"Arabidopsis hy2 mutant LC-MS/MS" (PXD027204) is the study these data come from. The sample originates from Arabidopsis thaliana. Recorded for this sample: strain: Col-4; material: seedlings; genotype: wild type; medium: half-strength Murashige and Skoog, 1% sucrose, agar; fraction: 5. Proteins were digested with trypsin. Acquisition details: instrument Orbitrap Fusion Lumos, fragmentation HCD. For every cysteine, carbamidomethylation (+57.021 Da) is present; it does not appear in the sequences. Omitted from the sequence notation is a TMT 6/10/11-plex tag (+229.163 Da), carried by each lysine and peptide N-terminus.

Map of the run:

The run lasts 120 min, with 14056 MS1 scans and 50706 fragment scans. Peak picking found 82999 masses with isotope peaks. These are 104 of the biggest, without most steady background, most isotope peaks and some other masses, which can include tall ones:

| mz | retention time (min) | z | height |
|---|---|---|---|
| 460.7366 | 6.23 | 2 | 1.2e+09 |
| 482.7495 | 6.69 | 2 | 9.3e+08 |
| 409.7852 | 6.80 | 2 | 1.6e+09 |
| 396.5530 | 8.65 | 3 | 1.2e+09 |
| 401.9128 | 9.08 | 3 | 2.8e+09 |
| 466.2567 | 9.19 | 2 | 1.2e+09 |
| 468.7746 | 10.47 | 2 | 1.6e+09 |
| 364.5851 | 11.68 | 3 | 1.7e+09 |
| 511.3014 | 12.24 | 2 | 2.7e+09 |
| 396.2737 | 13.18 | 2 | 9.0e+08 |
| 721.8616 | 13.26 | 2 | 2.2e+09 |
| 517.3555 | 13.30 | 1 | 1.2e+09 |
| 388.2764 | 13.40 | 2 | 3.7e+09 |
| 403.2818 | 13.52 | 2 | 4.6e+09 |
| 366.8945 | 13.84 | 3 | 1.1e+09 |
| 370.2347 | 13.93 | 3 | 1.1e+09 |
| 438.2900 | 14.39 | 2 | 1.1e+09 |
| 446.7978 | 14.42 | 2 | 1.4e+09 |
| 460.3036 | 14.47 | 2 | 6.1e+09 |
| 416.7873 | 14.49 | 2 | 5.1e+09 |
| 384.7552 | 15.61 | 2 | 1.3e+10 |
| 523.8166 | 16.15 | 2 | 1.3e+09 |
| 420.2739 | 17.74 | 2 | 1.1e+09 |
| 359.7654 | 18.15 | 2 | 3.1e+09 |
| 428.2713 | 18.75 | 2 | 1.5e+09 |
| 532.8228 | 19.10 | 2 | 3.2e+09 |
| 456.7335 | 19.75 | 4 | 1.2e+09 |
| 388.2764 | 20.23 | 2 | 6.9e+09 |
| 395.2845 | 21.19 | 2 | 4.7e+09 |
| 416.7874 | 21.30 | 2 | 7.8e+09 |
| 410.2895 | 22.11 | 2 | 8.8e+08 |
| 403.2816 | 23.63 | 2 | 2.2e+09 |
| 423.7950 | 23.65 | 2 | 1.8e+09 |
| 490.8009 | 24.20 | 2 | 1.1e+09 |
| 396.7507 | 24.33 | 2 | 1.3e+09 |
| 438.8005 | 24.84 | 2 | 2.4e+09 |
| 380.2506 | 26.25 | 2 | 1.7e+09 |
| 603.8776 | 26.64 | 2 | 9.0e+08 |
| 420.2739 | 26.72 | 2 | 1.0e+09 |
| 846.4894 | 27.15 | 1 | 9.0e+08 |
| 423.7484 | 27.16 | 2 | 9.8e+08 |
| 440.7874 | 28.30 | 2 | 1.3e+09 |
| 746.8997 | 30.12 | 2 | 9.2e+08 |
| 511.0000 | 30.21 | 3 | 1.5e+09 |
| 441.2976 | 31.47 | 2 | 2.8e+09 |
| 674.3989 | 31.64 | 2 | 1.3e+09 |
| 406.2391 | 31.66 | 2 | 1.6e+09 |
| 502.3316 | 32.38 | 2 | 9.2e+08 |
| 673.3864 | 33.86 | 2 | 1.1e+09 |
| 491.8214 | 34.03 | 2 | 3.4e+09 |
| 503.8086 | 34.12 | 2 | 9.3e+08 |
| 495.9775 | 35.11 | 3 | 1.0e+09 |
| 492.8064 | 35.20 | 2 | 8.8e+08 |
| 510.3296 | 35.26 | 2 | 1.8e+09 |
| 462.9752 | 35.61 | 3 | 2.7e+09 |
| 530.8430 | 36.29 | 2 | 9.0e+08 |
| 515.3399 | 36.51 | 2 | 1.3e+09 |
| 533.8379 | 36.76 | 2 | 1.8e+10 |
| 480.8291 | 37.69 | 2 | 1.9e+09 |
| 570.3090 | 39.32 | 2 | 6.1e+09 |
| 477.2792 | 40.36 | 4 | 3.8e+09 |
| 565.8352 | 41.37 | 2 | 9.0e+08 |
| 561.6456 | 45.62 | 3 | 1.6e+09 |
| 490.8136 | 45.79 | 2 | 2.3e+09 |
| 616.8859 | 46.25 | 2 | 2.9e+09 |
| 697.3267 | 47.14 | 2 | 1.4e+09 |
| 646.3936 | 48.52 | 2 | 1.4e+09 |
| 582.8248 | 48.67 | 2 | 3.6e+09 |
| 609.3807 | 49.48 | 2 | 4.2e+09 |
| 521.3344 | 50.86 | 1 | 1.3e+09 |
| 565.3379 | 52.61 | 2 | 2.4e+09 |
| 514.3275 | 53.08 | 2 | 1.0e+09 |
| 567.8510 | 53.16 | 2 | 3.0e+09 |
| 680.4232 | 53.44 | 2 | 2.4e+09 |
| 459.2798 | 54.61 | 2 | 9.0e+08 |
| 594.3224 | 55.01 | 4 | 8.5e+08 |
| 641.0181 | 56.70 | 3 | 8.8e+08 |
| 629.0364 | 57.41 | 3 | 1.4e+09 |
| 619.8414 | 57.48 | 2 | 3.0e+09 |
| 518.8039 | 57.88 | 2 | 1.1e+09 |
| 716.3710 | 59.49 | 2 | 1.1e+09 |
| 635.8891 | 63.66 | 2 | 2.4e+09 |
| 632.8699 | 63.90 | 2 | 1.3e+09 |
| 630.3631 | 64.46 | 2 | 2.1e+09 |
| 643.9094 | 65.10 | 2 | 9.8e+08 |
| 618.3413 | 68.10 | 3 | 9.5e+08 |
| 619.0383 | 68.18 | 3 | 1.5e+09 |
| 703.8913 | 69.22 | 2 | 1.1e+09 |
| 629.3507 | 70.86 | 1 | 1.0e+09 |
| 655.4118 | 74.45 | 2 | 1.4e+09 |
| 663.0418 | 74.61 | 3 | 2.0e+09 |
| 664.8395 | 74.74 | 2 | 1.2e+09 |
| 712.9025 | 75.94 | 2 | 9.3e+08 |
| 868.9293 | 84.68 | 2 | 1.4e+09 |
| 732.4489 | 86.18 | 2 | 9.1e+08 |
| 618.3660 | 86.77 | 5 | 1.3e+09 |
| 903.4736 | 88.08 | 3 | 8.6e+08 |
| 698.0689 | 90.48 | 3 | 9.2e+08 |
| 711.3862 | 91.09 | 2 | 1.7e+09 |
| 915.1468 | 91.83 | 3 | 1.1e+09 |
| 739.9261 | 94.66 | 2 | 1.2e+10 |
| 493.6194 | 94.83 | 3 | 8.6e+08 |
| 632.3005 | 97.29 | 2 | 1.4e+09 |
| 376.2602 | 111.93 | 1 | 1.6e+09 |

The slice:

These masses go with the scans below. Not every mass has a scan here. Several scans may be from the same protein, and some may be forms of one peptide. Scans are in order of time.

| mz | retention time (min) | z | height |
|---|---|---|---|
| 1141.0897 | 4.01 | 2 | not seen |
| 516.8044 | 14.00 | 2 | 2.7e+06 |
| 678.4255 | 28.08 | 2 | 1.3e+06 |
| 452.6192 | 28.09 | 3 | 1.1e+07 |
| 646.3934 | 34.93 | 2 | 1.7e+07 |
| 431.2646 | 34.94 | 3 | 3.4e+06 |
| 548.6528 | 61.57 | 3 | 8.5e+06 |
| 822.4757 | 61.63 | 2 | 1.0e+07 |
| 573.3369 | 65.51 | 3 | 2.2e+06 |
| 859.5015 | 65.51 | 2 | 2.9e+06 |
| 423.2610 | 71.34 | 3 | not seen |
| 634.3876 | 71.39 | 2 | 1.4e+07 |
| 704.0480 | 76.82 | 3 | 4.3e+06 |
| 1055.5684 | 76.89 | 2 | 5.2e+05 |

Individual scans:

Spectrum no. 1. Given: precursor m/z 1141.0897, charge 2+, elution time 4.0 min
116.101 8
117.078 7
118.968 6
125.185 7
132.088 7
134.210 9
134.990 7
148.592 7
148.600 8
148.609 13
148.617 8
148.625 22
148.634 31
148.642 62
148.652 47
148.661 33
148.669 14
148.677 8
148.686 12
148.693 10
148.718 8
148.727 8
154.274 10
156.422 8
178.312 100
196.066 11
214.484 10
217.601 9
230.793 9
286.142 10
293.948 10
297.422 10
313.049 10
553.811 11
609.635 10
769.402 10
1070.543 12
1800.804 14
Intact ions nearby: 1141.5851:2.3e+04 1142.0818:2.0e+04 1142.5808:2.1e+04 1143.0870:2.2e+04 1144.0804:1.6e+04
Identified fragments: none
Proposed peptide: no peptide assigned

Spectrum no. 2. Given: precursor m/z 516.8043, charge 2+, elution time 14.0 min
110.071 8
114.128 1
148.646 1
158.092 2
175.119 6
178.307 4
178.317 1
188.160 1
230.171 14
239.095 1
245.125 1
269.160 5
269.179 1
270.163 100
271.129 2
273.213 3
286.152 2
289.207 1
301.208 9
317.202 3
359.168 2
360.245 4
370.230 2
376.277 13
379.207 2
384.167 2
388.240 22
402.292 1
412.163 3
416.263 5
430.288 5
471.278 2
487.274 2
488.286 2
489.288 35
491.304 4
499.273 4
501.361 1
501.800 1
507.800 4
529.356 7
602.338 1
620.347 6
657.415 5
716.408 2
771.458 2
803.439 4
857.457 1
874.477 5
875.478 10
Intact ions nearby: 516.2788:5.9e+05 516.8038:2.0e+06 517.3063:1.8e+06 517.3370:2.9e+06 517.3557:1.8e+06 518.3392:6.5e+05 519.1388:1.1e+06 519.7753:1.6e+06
Identified fragments:
m/z 175.119: y1
m/z 716.408: y6
m/z 317.202: b1
m/z 430.288: b2
m/z 529.356: b3
m/z 657.415: b4
m/z 771.458: b5
m/z 158.092: y1-NH3
m/z 245.125: y2-NH3
m/z 359.168: y3-NH3
m/z 289.207: a1
m/z 402.292: a2
m/z 501.361: a3
m/z 507.800: parent-H2O^2
m/z 230.171: cleaved tag
Proposed peptide: SIVQNSR
Estimated confidence: 85%
Alternatives: none close

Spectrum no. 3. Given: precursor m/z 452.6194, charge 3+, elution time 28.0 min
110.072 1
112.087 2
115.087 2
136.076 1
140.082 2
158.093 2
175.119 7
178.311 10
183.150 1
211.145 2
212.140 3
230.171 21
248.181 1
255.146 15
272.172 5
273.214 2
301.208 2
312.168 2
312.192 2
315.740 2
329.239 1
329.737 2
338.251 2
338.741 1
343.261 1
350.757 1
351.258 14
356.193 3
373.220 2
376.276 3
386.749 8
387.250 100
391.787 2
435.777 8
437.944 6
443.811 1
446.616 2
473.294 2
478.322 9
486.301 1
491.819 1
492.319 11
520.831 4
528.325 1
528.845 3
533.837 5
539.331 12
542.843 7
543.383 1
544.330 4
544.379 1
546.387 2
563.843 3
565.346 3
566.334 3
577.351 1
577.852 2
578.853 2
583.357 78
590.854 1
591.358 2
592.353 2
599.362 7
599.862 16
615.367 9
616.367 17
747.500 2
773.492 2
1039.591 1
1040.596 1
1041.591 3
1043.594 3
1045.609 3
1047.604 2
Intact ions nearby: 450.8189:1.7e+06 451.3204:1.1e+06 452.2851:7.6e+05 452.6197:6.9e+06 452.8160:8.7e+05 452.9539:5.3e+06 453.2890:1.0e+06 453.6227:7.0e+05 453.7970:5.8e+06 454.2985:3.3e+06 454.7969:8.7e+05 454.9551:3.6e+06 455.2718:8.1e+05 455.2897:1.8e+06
Identified fragments:
m/z 175.119: y1
m/z 272.172: y2
m/z 373.220: y3
m/z 486.301: y4
m/z 583.357: y5
m/z 528.325: y7^2
m/z 301.208: b1
m/z 329.737: b2^2
m/z 773.492: b3
m/z 387.250: b3^2
m/z 435.777: b4^2
m/z 492.319: b5^2
m/z 542.843: b6^2
m/z 158.093: y1-NH3
m/z 255.146: y2-NH3
m/z 356.193: y3-NH3
m/z 565.346: y5-H2O
m/z 566.334: y5-NH3
m/z 533.837: b6-H2O^2
m/z 273.214: a1
m/z 446.616: parent-H2O^3
m/z 183.150: PL-CO internal
m/z 211.145: PL internal
m/z 312.192: PLT internal
m/z 473.294: KD internal
m/z 112.087: R-NH3 immonium
m/z 230.171: cleaved tag
Proposed peptide: AKDPLTPR
Estimated confidence: 99%
Alternatives: none close

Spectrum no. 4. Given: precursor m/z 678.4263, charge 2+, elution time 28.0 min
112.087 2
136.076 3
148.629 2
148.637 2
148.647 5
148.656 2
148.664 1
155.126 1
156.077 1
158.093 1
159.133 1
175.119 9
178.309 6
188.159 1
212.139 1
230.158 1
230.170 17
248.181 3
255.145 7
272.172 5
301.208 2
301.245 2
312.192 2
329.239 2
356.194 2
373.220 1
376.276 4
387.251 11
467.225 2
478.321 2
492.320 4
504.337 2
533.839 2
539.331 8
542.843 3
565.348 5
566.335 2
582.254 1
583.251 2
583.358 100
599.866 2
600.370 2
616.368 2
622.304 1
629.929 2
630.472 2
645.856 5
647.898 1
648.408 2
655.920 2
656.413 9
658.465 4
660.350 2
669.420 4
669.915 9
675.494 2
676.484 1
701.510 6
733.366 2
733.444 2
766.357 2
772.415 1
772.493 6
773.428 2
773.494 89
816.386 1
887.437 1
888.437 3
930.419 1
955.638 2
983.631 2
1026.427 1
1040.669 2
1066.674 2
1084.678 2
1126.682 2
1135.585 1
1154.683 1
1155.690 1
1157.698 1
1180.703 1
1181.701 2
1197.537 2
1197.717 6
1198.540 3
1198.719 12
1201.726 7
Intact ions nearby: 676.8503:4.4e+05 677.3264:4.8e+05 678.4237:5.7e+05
The same neutral mass as scan 3, in a different charge state and at about the same time. Recurring here: that scan's b1, b3, b5^2, b6^2, y1, y2, y3 and y5.
Identified fragments:
m/z 175.119: y1
m/z 272.172: y2
m/z 373.220: y3
m/z 583.358: y5
m/z 301.208: b1
m/z 658.465: b2
m/z 773.494: b3
m/z 983.631: b5
m/z 492.320: b5^2
m/z 1084.678: b6
m/z 542.843: b6^2
m/z 158.093: y1-NH3
m/z 255.145: y2-NH3
m/z 356.194: y3-NH3
m/z 565.348: y5-H2O
m/z 566.335: y5-NH3
m/z 1066.674: b6-H2O
m/z 533.839: b6-H2O^2
m/z 630.472: a2
m/z 955.638: a5
m/z 669.420: parent-H2O^2
m/z 669.915: parent-NH3^2
m/z 312.192: PLT internal
m/z 112.087: R-NH3 immonium
m/z 230.170: cleaved tag
Proposed peptide: AKDPLTPR
Estimated confidence: 99%
Alternatives: none close

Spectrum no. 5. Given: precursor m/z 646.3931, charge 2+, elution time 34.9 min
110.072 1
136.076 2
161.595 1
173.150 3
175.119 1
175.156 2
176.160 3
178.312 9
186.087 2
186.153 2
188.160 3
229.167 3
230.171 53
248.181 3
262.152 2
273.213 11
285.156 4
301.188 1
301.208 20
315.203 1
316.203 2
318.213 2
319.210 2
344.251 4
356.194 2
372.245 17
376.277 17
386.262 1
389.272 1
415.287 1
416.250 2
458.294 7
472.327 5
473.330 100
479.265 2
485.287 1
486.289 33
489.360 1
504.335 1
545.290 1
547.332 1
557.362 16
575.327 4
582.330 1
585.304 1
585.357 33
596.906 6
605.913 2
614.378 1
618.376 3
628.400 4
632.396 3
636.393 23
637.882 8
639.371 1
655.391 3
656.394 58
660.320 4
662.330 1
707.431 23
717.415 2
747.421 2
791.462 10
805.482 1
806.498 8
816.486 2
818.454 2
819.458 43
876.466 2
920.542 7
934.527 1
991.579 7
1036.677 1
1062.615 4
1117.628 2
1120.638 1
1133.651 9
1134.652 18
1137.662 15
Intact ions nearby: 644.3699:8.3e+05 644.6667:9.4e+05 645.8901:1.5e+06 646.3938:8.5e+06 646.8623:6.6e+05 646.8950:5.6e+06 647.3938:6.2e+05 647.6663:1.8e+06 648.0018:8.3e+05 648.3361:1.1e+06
Identified fragments:
m/z 376.277: y1
m/z 473.330: y2
m/z 636.393: y3
m/z 707.431: y4
m/z 806.498: y5
m/z 920.542: y6
m/z 991.579: y7
m/z 301.208: b1
m/z 372.245: b2
m/z 486.289: b3
m/z 585.357: b4
m/z 656.394: b5
m/z 819.458: b6
m/z 639.371: b5-NH3
m/z 273.213: a1
m/z 344.251: a2
m/z 458.294: a3
m/z 557.362: a4
m/z 628.400: a5
m/z 791.462: a6
m/z 637.882: parent-NH3^2
m/z 186.087: AN internal
m/z 285.156: ANV internal
m/z 356.194: ANVA internal
m/z 136.076: Y immonium
m/z 230.171: cleaved tag
Proposed peptide: AANVAYPK
Estimated confidence: 99%
Alternatives: none close

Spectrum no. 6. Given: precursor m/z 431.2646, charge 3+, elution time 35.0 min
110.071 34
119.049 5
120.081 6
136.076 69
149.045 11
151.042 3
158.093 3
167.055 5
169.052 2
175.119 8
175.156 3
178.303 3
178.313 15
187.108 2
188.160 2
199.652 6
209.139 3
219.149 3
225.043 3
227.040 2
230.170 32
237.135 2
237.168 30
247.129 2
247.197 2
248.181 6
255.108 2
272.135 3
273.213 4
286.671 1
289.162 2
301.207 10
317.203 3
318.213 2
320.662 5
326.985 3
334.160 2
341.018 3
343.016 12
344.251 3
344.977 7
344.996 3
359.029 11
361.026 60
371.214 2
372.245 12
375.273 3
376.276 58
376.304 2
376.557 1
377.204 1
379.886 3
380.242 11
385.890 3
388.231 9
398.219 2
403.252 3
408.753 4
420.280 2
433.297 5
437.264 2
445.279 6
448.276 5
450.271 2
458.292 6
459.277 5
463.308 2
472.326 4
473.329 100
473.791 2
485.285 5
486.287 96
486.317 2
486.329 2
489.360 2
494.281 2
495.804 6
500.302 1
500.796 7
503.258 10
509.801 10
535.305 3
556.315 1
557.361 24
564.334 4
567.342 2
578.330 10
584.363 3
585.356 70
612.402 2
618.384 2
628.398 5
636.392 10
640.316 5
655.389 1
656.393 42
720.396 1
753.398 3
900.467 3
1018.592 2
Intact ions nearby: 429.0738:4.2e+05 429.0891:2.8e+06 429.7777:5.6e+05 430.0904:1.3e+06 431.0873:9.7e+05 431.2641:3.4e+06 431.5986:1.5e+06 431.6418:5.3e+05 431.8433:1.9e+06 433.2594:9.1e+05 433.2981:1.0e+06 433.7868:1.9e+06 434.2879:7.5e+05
The same neutral mass as scan 5, at another charge and at about the same time. The peaks in common include scan 5's b1, b2, b3, b4, b5, y1, y2 and y3.
Identified fragments:
m/z 376.276: y1
m/z 473.329: y2
m/z 237.168: y2^2
m/z 636.392: y3
m/z 301.207: b1
m/z 372.245: b2
m/z 486.287: b3
m/z 585.356: b4
m/z 656.393: b5
m/z 618.384: y3-H2O
m/z 567.342: b4-H2O
m/z 273.213: a1
m/z 344.251: a2
m/z 458.292: a3
m/z 557.361: a4
m/z 628.398: a5
m/z 136.076: Y immonium
m/z 230.170: cleaved tag
Proposed peptide: AANVAYPK
Estimated confidence: 99%
Alternatives: none close

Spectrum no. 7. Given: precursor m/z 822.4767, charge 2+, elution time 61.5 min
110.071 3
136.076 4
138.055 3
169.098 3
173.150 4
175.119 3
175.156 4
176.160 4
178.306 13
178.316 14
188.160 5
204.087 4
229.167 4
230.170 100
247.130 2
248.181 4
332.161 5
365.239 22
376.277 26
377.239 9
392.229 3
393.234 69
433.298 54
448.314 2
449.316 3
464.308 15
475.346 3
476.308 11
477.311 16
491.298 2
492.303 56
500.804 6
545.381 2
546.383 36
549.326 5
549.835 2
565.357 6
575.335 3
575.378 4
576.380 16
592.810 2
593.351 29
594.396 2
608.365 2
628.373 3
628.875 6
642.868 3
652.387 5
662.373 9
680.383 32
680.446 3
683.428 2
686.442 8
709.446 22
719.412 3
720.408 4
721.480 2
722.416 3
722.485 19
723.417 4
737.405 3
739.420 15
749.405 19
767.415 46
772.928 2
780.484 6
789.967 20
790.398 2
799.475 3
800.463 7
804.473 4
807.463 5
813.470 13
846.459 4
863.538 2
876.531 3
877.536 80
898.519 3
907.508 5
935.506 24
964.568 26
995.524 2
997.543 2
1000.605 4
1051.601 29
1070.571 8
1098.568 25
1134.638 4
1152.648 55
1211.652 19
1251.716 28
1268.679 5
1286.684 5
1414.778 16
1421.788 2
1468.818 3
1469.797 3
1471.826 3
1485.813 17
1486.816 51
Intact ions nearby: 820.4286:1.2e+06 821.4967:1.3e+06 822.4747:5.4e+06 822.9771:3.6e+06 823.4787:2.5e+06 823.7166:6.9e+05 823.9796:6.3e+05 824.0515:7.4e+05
Identified fragments:
m/z 376.277: y1
m/z 433.298: y2
m/z 546.383: y3
m/z 709.446: y4
m/z 780.484: y5
m/z 877.536: y6
m/z 964.568: y7
m/z 1051.601: y8
m/z 1152.648: y9
m/z 1251.716: y10
m/z 393.234: b1
m/z 492.303: b2
m/z 593.351: b3
m/z 680.383: b4
m/z 767.415: b5
m/z 935.506: b7
m/z 1098.568: b8
m/z 1211.652: b9
m/z 1268.679: b10
m/z 1134.638: y9-H2O
m/z 575.335: b3-H2O
m/z 662.373: b4-H2O
m/z 749.405: b5-H2O
m/z 846.459: b6-H2O
m/z 365.239: a1
m/z 464.308: a2
m/z 565.357: a3
m/z 652.387: a4
m/z 739.420: a5
m/z 907.508: a7
m/z 1070.571: a8
m/z 813.470: parent-H2O^2
m/z 169.098: PA internal
m/z 332.161: PAY internal
m/z 136.076: Y immonium
m/z 230.170: cleaved tag
Proposed peptide: YVTSSPAYLGK
Estimated confidence: 99%
Alternatives: none close

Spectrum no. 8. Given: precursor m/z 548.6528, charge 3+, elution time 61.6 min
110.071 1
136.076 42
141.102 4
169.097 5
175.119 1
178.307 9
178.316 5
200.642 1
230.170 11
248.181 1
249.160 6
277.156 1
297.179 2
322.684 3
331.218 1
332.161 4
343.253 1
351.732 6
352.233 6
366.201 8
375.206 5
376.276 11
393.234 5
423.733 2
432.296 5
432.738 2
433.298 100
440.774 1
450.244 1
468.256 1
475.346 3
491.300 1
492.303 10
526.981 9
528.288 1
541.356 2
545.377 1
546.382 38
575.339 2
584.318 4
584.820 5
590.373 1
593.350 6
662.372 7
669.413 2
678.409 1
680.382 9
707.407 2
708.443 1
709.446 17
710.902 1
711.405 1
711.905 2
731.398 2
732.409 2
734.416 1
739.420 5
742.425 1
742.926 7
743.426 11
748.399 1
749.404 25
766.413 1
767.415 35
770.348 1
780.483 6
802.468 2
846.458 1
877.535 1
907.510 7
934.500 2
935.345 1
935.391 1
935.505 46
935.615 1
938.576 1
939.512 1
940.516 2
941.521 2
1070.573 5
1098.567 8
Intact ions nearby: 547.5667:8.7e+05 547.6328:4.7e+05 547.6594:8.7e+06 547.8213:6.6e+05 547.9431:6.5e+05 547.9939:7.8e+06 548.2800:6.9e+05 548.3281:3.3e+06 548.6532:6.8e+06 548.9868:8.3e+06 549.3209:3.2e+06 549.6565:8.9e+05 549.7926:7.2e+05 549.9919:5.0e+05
Same neutral mass as scan 7, at another charge and at about the same time. Shared peaks include scan 7's b7, b8, y1, y2, y3, y4, y5 and y6.
Identified fragments:
m/z 376.276: y1
m/z 433.298: y2
m/z 546.382: y3
m/z 709.446: y4
m/z 780.483: y5
m/z 877.535: y6
m/z 393.234: b1
m/z 492.303: b2
m/z 593.350: b3
m/z 680.382: b4
m/z 767.415: b5
m/z 935.505: b7
m/z 1098.567: b8
m/z 575.339: b3-H2O
m/z 662.372: b4-H2O
m/z 749.404: b5-H2O
m/z 846.458: b6-H2O
m/z 739.420: a5
m/z 907.510: a7
m/z 1070.573: a8
m/z 141.102: PA-CO internal
m/z 169.097: PA internal
m/z 249.160: YL-CO internal
m/z 277.156: YL internal
m/z 332.161: PAY internal
m/z 136.076: Y immonium
m/z 230.170: cleaved tag
Proposed peptide: YVTSSPAYLGK
Estimated confidence: 99%
Alternatives: none close

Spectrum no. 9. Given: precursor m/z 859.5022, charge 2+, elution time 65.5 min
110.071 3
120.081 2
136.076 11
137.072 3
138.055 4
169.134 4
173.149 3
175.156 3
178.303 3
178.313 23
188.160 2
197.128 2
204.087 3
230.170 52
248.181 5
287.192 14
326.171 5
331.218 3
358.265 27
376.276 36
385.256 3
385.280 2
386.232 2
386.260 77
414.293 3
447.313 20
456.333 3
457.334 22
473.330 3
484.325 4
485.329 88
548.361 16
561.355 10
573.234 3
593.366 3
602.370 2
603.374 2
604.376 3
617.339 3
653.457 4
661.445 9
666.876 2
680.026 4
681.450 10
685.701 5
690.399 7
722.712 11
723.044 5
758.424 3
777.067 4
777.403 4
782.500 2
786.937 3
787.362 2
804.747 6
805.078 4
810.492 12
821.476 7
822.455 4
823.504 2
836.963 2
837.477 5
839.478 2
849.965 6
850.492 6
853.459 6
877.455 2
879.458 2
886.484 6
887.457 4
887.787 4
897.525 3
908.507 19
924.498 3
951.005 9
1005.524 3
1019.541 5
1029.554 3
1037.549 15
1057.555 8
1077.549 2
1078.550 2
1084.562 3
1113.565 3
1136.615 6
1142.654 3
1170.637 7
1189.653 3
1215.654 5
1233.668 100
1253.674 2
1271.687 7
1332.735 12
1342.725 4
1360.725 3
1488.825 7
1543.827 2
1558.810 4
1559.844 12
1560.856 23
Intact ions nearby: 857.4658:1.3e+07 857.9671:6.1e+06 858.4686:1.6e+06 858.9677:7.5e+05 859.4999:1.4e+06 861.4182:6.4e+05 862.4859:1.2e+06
Identified fragments:
m/z 376.276: y1
m/z 447.313: y2
m/z 548.361: y3
m/z 661.445: y4
m/z 821.476: y5
m/z 908.507: y6
m/z 1037.549: y7
m/z 1136.615: y8
m/z 1233.668: y9
m/z 617.339: y9^2
m/z 1332.735: y10
m/z 666.876: y10^2
m/z 287.192: b1
m/z 386.260: b2
m/z 485.329: b3
m/z 681.450: b5
m/z 810.492: b6
m/z 897.525: b7
m/z 1057.555: b8
m/z 1170.637: b9
m/z 1271.687: b10
m/z 1342.725: b11
m/z 1019.541: y7-H2O
m/z 1215.654: y9-H2O
m/z 1253.674: b10-H2O
m/z 358.265: a2
m/z 457.334: a3
m/z 653.457: a5
m/z 782.500: a6
m/z 1029.554: a8
m/z 850.492: parent-H2O^2
m/z 169.134: VP-CO internal
m/z 197.128: VP internal
m/z 326.171: PVE internal
m/z 573.234: PVESC internal
m/z 230.170: cleaved tag
Proposed peptide: GVVPVESCLTAK
Estimated confidence: 99%
Alternatives: none close

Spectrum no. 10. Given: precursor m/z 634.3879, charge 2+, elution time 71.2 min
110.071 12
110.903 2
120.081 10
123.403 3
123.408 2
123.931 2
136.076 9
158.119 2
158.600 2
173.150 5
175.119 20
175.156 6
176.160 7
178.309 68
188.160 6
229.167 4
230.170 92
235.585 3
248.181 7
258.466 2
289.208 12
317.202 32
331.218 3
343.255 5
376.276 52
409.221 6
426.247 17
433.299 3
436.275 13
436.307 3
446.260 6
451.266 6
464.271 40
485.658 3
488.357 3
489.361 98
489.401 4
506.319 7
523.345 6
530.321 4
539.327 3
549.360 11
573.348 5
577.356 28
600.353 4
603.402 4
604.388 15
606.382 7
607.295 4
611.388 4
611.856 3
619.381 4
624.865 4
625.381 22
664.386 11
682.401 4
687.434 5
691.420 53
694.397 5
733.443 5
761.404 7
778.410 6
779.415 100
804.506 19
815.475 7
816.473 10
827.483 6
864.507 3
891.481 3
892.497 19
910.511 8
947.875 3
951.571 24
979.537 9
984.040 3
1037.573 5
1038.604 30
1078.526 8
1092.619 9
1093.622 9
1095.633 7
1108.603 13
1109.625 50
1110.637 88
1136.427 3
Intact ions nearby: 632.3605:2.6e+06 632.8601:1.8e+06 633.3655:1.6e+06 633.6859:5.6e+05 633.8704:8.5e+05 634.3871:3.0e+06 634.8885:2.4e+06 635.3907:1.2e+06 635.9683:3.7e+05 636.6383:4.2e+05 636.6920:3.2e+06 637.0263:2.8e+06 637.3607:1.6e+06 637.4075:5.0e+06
Identified fragments:
m/z 376.276: y1
m/z 489.361: y2
m/z 604.388: y3
m/z 691.420: y4
m/z 804.506: y5
m/z 951.571: y6
m/z 317.202: b1
m/z 464.271: b2
m/z 577.356: b3
m/z 664.386: b4
m/z 779.415: b5
m/z 892.497: b6
m/z 446.260: b2-H2O
m/z 761.404: b5-H2O
m/z 289.208: a1
m/z 436.275: a2
m/z 549.360: a3
m/z 864.507: a6
m/z 625.381: parent-H2O^2
m/z 120.081: F immonium
m/z 230.170: cleaved tag
Proposed peptide: SFISDIK
Estimated confidence: 99%
Alternatives: none close

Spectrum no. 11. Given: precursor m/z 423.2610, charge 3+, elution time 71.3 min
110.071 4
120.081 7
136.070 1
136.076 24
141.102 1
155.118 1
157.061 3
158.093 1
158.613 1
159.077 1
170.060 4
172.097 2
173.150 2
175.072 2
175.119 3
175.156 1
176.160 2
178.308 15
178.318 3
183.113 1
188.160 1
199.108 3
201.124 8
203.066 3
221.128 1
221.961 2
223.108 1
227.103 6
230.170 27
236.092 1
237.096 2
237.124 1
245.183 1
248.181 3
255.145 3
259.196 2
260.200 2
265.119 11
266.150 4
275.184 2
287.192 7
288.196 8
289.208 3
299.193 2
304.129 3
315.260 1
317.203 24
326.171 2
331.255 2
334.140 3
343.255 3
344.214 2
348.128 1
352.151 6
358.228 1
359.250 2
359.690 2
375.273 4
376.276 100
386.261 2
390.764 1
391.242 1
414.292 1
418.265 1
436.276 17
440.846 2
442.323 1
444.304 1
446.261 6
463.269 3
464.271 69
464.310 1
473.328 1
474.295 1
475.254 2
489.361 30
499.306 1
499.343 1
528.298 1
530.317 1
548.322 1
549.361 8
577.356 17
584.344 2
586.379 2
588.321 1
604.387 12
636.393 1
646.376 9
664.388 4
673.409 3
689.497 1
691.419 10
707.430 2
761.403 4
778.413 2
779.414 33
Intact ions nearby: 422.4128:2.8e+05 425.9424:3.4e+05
Same neutral mass as scan 10, at another charge and at about the same time. Recurring here: that scan's b2, b3, b4, b5, y1, y2, y3 and y4.
Identified fragments:
m/z 376.276: y1
m/z 489.361: y2
m/z 245.183: y2^2
m/z 604.387: y3
m/z 691.419: y4
m/z 317.203: b1
m/z 464.271: b2
m/z 577.356: b3
m/z 664.388: b4
m/z 779.414: b5
m/z 359.250: y1-NH3
m/z 586.379: y3-H2O
m/z 673.409: y4-H2O
m/z 446.261: b2-H2O
m/z 646.376: b4-H2O
m/z 761.403: b5-H2O
m/z 289.208: a1
m/z 436.276: a2
m/z 549.361: a3
m/z 636.393: a4
m/z 175.072: SD-CO internal
m/z 183.113: IS-H2O internal
m/z 201.124: IS internal
m/z 203.066: SD internal
m/z 120.081: F immonium
m/z 230.170: cleaved tag
Proposed peptide: SFISDIK
Estimated confidence: 98%
Alternatives: none close

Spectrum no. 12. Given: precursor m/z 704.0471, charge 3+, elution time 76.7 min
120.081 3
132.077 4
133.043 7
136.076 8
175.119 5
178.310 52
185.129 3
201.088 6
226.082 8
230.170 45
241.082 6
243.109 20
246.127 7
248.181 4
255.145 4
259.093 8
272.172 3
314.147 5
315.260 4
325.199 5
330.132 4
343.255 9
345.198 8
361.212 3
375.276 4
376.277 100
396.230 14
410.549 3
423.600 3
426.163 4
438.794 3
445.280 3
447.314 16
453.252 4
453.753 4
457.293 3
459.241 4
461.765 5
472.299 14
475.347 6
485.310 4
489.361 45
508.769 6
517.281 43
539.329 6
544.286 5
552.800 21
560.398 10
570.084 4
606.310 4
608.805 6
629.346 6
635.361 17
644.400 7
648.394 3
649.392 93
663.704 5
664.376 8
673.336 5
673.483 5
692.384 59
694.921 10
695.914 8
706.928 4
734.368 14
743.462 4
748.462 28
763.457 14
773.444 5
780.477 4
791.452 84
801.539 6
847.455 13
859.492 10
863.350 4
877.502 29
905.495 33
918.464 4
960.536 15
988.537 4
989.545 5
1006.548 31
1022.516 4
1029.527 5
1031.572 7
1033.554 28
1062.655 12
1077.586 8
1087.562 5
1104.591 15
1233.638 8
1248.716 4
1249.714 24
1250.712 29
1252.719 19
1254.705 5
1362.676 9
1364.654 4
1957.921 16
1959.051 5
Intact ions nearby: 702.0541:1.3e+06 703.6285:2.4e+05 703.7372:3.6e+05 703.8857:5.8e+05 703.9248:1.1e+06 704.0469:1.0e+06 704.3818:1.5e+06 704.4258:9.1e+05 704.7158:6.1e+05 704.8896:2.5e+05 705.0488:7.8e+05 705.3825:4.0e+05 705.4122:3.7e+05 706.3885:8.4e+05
Identified fragments:
m/z 376.277: y1
m/z 489.361: y2
m/z 649.392: y3
m/z 325.199: y3^2
m/z 748.462: y4
m/z 877.502: y5
m/z 1006.548: y6
m/z 1077.586: y7
m/z 343.255: b1
m/z 472.299: b2
m/z 635.361: b3
m/z 692.384: b4
m/z 791.452: b5
m/z 905.495: b6
m/z 1033.554: b7
m/z 1104.591: b8
m/z 1233.638: b9
m/z 1362.676: b10
m/z 859.492: y5-H2O
m/z 988.537: y6-H2O
m/z 773.444: b5-H2O
m/z 1087.562: b8-NH3
m/z 315.260: a1
m/z 763.457: a5
m/z 201.088: AE internal
m/z 241.082: EE-H2O internal
m/z 243.109: NQ internal
m/z 259.093: EE internal
m/z 314.147: NQA internal
m/z 330.132: AEE internal
m/z 133.043: C(cam) immonium
m/z 136.076: Y immonium
m/z 230.170: cleaved tag
m/z 989.545: y6-H2O iso1
Proposed peptide: IEYGVNQAEEVCIK
Estimated confidence: 99%
Alternatives: none close

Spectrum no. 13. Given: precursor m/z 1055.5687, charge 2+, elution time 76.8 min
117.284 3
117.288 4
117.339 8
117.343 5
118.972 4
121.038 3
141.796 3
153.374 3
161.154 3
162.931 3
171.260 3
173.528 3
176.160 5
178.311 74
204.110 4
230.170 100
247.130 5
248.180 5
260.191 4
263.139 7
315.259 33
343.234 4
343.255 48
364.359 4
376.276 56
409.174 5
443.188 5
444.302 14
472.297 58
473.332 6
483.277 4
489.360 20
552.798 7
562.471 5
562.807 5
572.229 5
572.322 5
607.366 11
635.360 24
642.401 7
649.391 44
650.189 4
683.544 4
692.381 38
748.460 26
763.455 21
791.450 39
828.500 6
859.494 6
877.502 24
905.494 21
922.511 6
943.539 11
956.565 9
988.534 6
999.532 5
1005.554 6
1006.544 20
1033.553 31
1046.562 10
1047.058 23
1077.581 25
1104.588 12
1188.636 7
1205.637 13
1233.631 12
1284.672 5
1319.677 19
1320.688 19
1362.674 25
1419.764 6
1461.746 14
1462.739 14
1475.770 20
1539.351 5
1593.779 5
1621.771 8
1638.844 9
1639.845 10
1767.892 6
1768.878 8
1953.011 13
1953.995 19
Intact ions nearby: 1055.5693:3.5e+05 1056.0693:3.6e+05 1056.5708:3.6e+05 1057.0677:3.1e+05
Same neutral mass as scan 12, in a different charge state and at about the same time. Recurring here: that scan's b10, y1, y2, y3, y4, y5, y6 and y7.
Identified fragments:
m/z 376.276: y1
m/z 489.360: y2
m/z 649.391: y3
m/z 748.460: y4
m/z 877.502: y5
m/z 1006.544: y6
m/z 1077.581: y7
m/z 1205.637: y8
m/z 1319.677: y9
m/z 1475.770: y11
m/z 1638.844: y12
m/z 1767.892: y13
m/z 343.255: b1
m/z 472.297: b2
m/z 635.360: b3
m/z 692.381: b4
m/z 791.450: b5
m/z 905.494: b6
m/z 1033.553: b7
m/z 1104.588: b8
m/z 1233.631: b9
m/z 1362.674: b10
m/z 1461.746: b11
m/z 1621.771: b12
m/z 859.494: y5-H2O
m/z 988.534: y6-H2O
m/z 315.259: a1
m/z 444.302: a2
m/z 607.366: a3
m/z 763.455: a5
m/z 1005.554: a7
m/z 1593.779: a12
m/z 1046.562: parent-H2O^2
m/z 1047.058: parent-NH3^2
m/z 443.188: NQAE internal
m/z 230.170: cleaved tag
m/z 1320.688: y9 iso1
m/z 1462.739: b11 iso1
m/z 1639.845: y12 iso1
Proposed peptide: IEYGVNQAEEVCIK
Estimated confidence: 99%
Alternatives: none close

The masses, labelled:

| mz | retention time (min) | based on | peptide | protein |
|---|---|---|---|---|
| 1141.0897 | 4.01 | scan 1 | unknown | - |
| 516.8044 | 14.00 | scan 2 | SIVQNSR | PH domain-containing protein (A0A654FYT3) |
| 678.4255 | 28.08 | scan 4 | AKDPLTPR | GULLO2 |
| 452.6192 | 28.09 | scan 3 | AKDPLTPR | GULLO2 |
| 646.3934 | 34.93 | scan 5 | AANVAYPK | GULLO2 |
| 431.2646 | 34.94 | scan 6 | AANVAYPK | GULLO2 |
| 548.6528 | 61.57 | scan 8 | YVTSSPAYLGK | GULLO2 (or a close relative) |
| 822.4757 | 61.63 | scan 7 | YVTSSPAYLGK | GULLO2 (or a close relative) |
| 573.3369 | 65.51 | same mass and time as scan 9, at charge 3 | GVVPVESCLTAK | PH domain-containing protein (A0A654FYT3) |
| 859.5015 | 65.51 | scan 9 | GVVPVESCLTAK | PH domain-containing protein (A0A654FYT3) |
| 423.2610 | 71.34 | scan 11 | SFISDIK | GULLO2 |
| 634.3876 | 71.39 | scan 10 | SFISDIK | GULLO2 |
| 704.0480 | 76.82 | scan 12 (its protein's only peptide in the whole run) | IEYGVNQAEEVCIK | ndhJ (rests on one peptide) |
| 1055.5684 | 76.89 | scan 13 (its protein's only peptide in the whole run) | IEYGVNQAEEVCIK | ndhJ (rests on one peptide) |

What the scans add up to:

- Scans 2 and 9: 2 peptides of PH domain-containing protein (At5g05710, A0A654FYT3). These scans cover residues 72-83 and 124-130 of its 144 residues.
- Scans 3, 4, 5, 6, 7, 8, 10 and 11: 4 peptides of L-gulonolactone oxidase 2 (GULLO2, Q6NQ66). These scans cover residues 60-67, 408-414, 437-447 and 461-468 of its 591 residues. 1 of the peptides could also come from a close relative.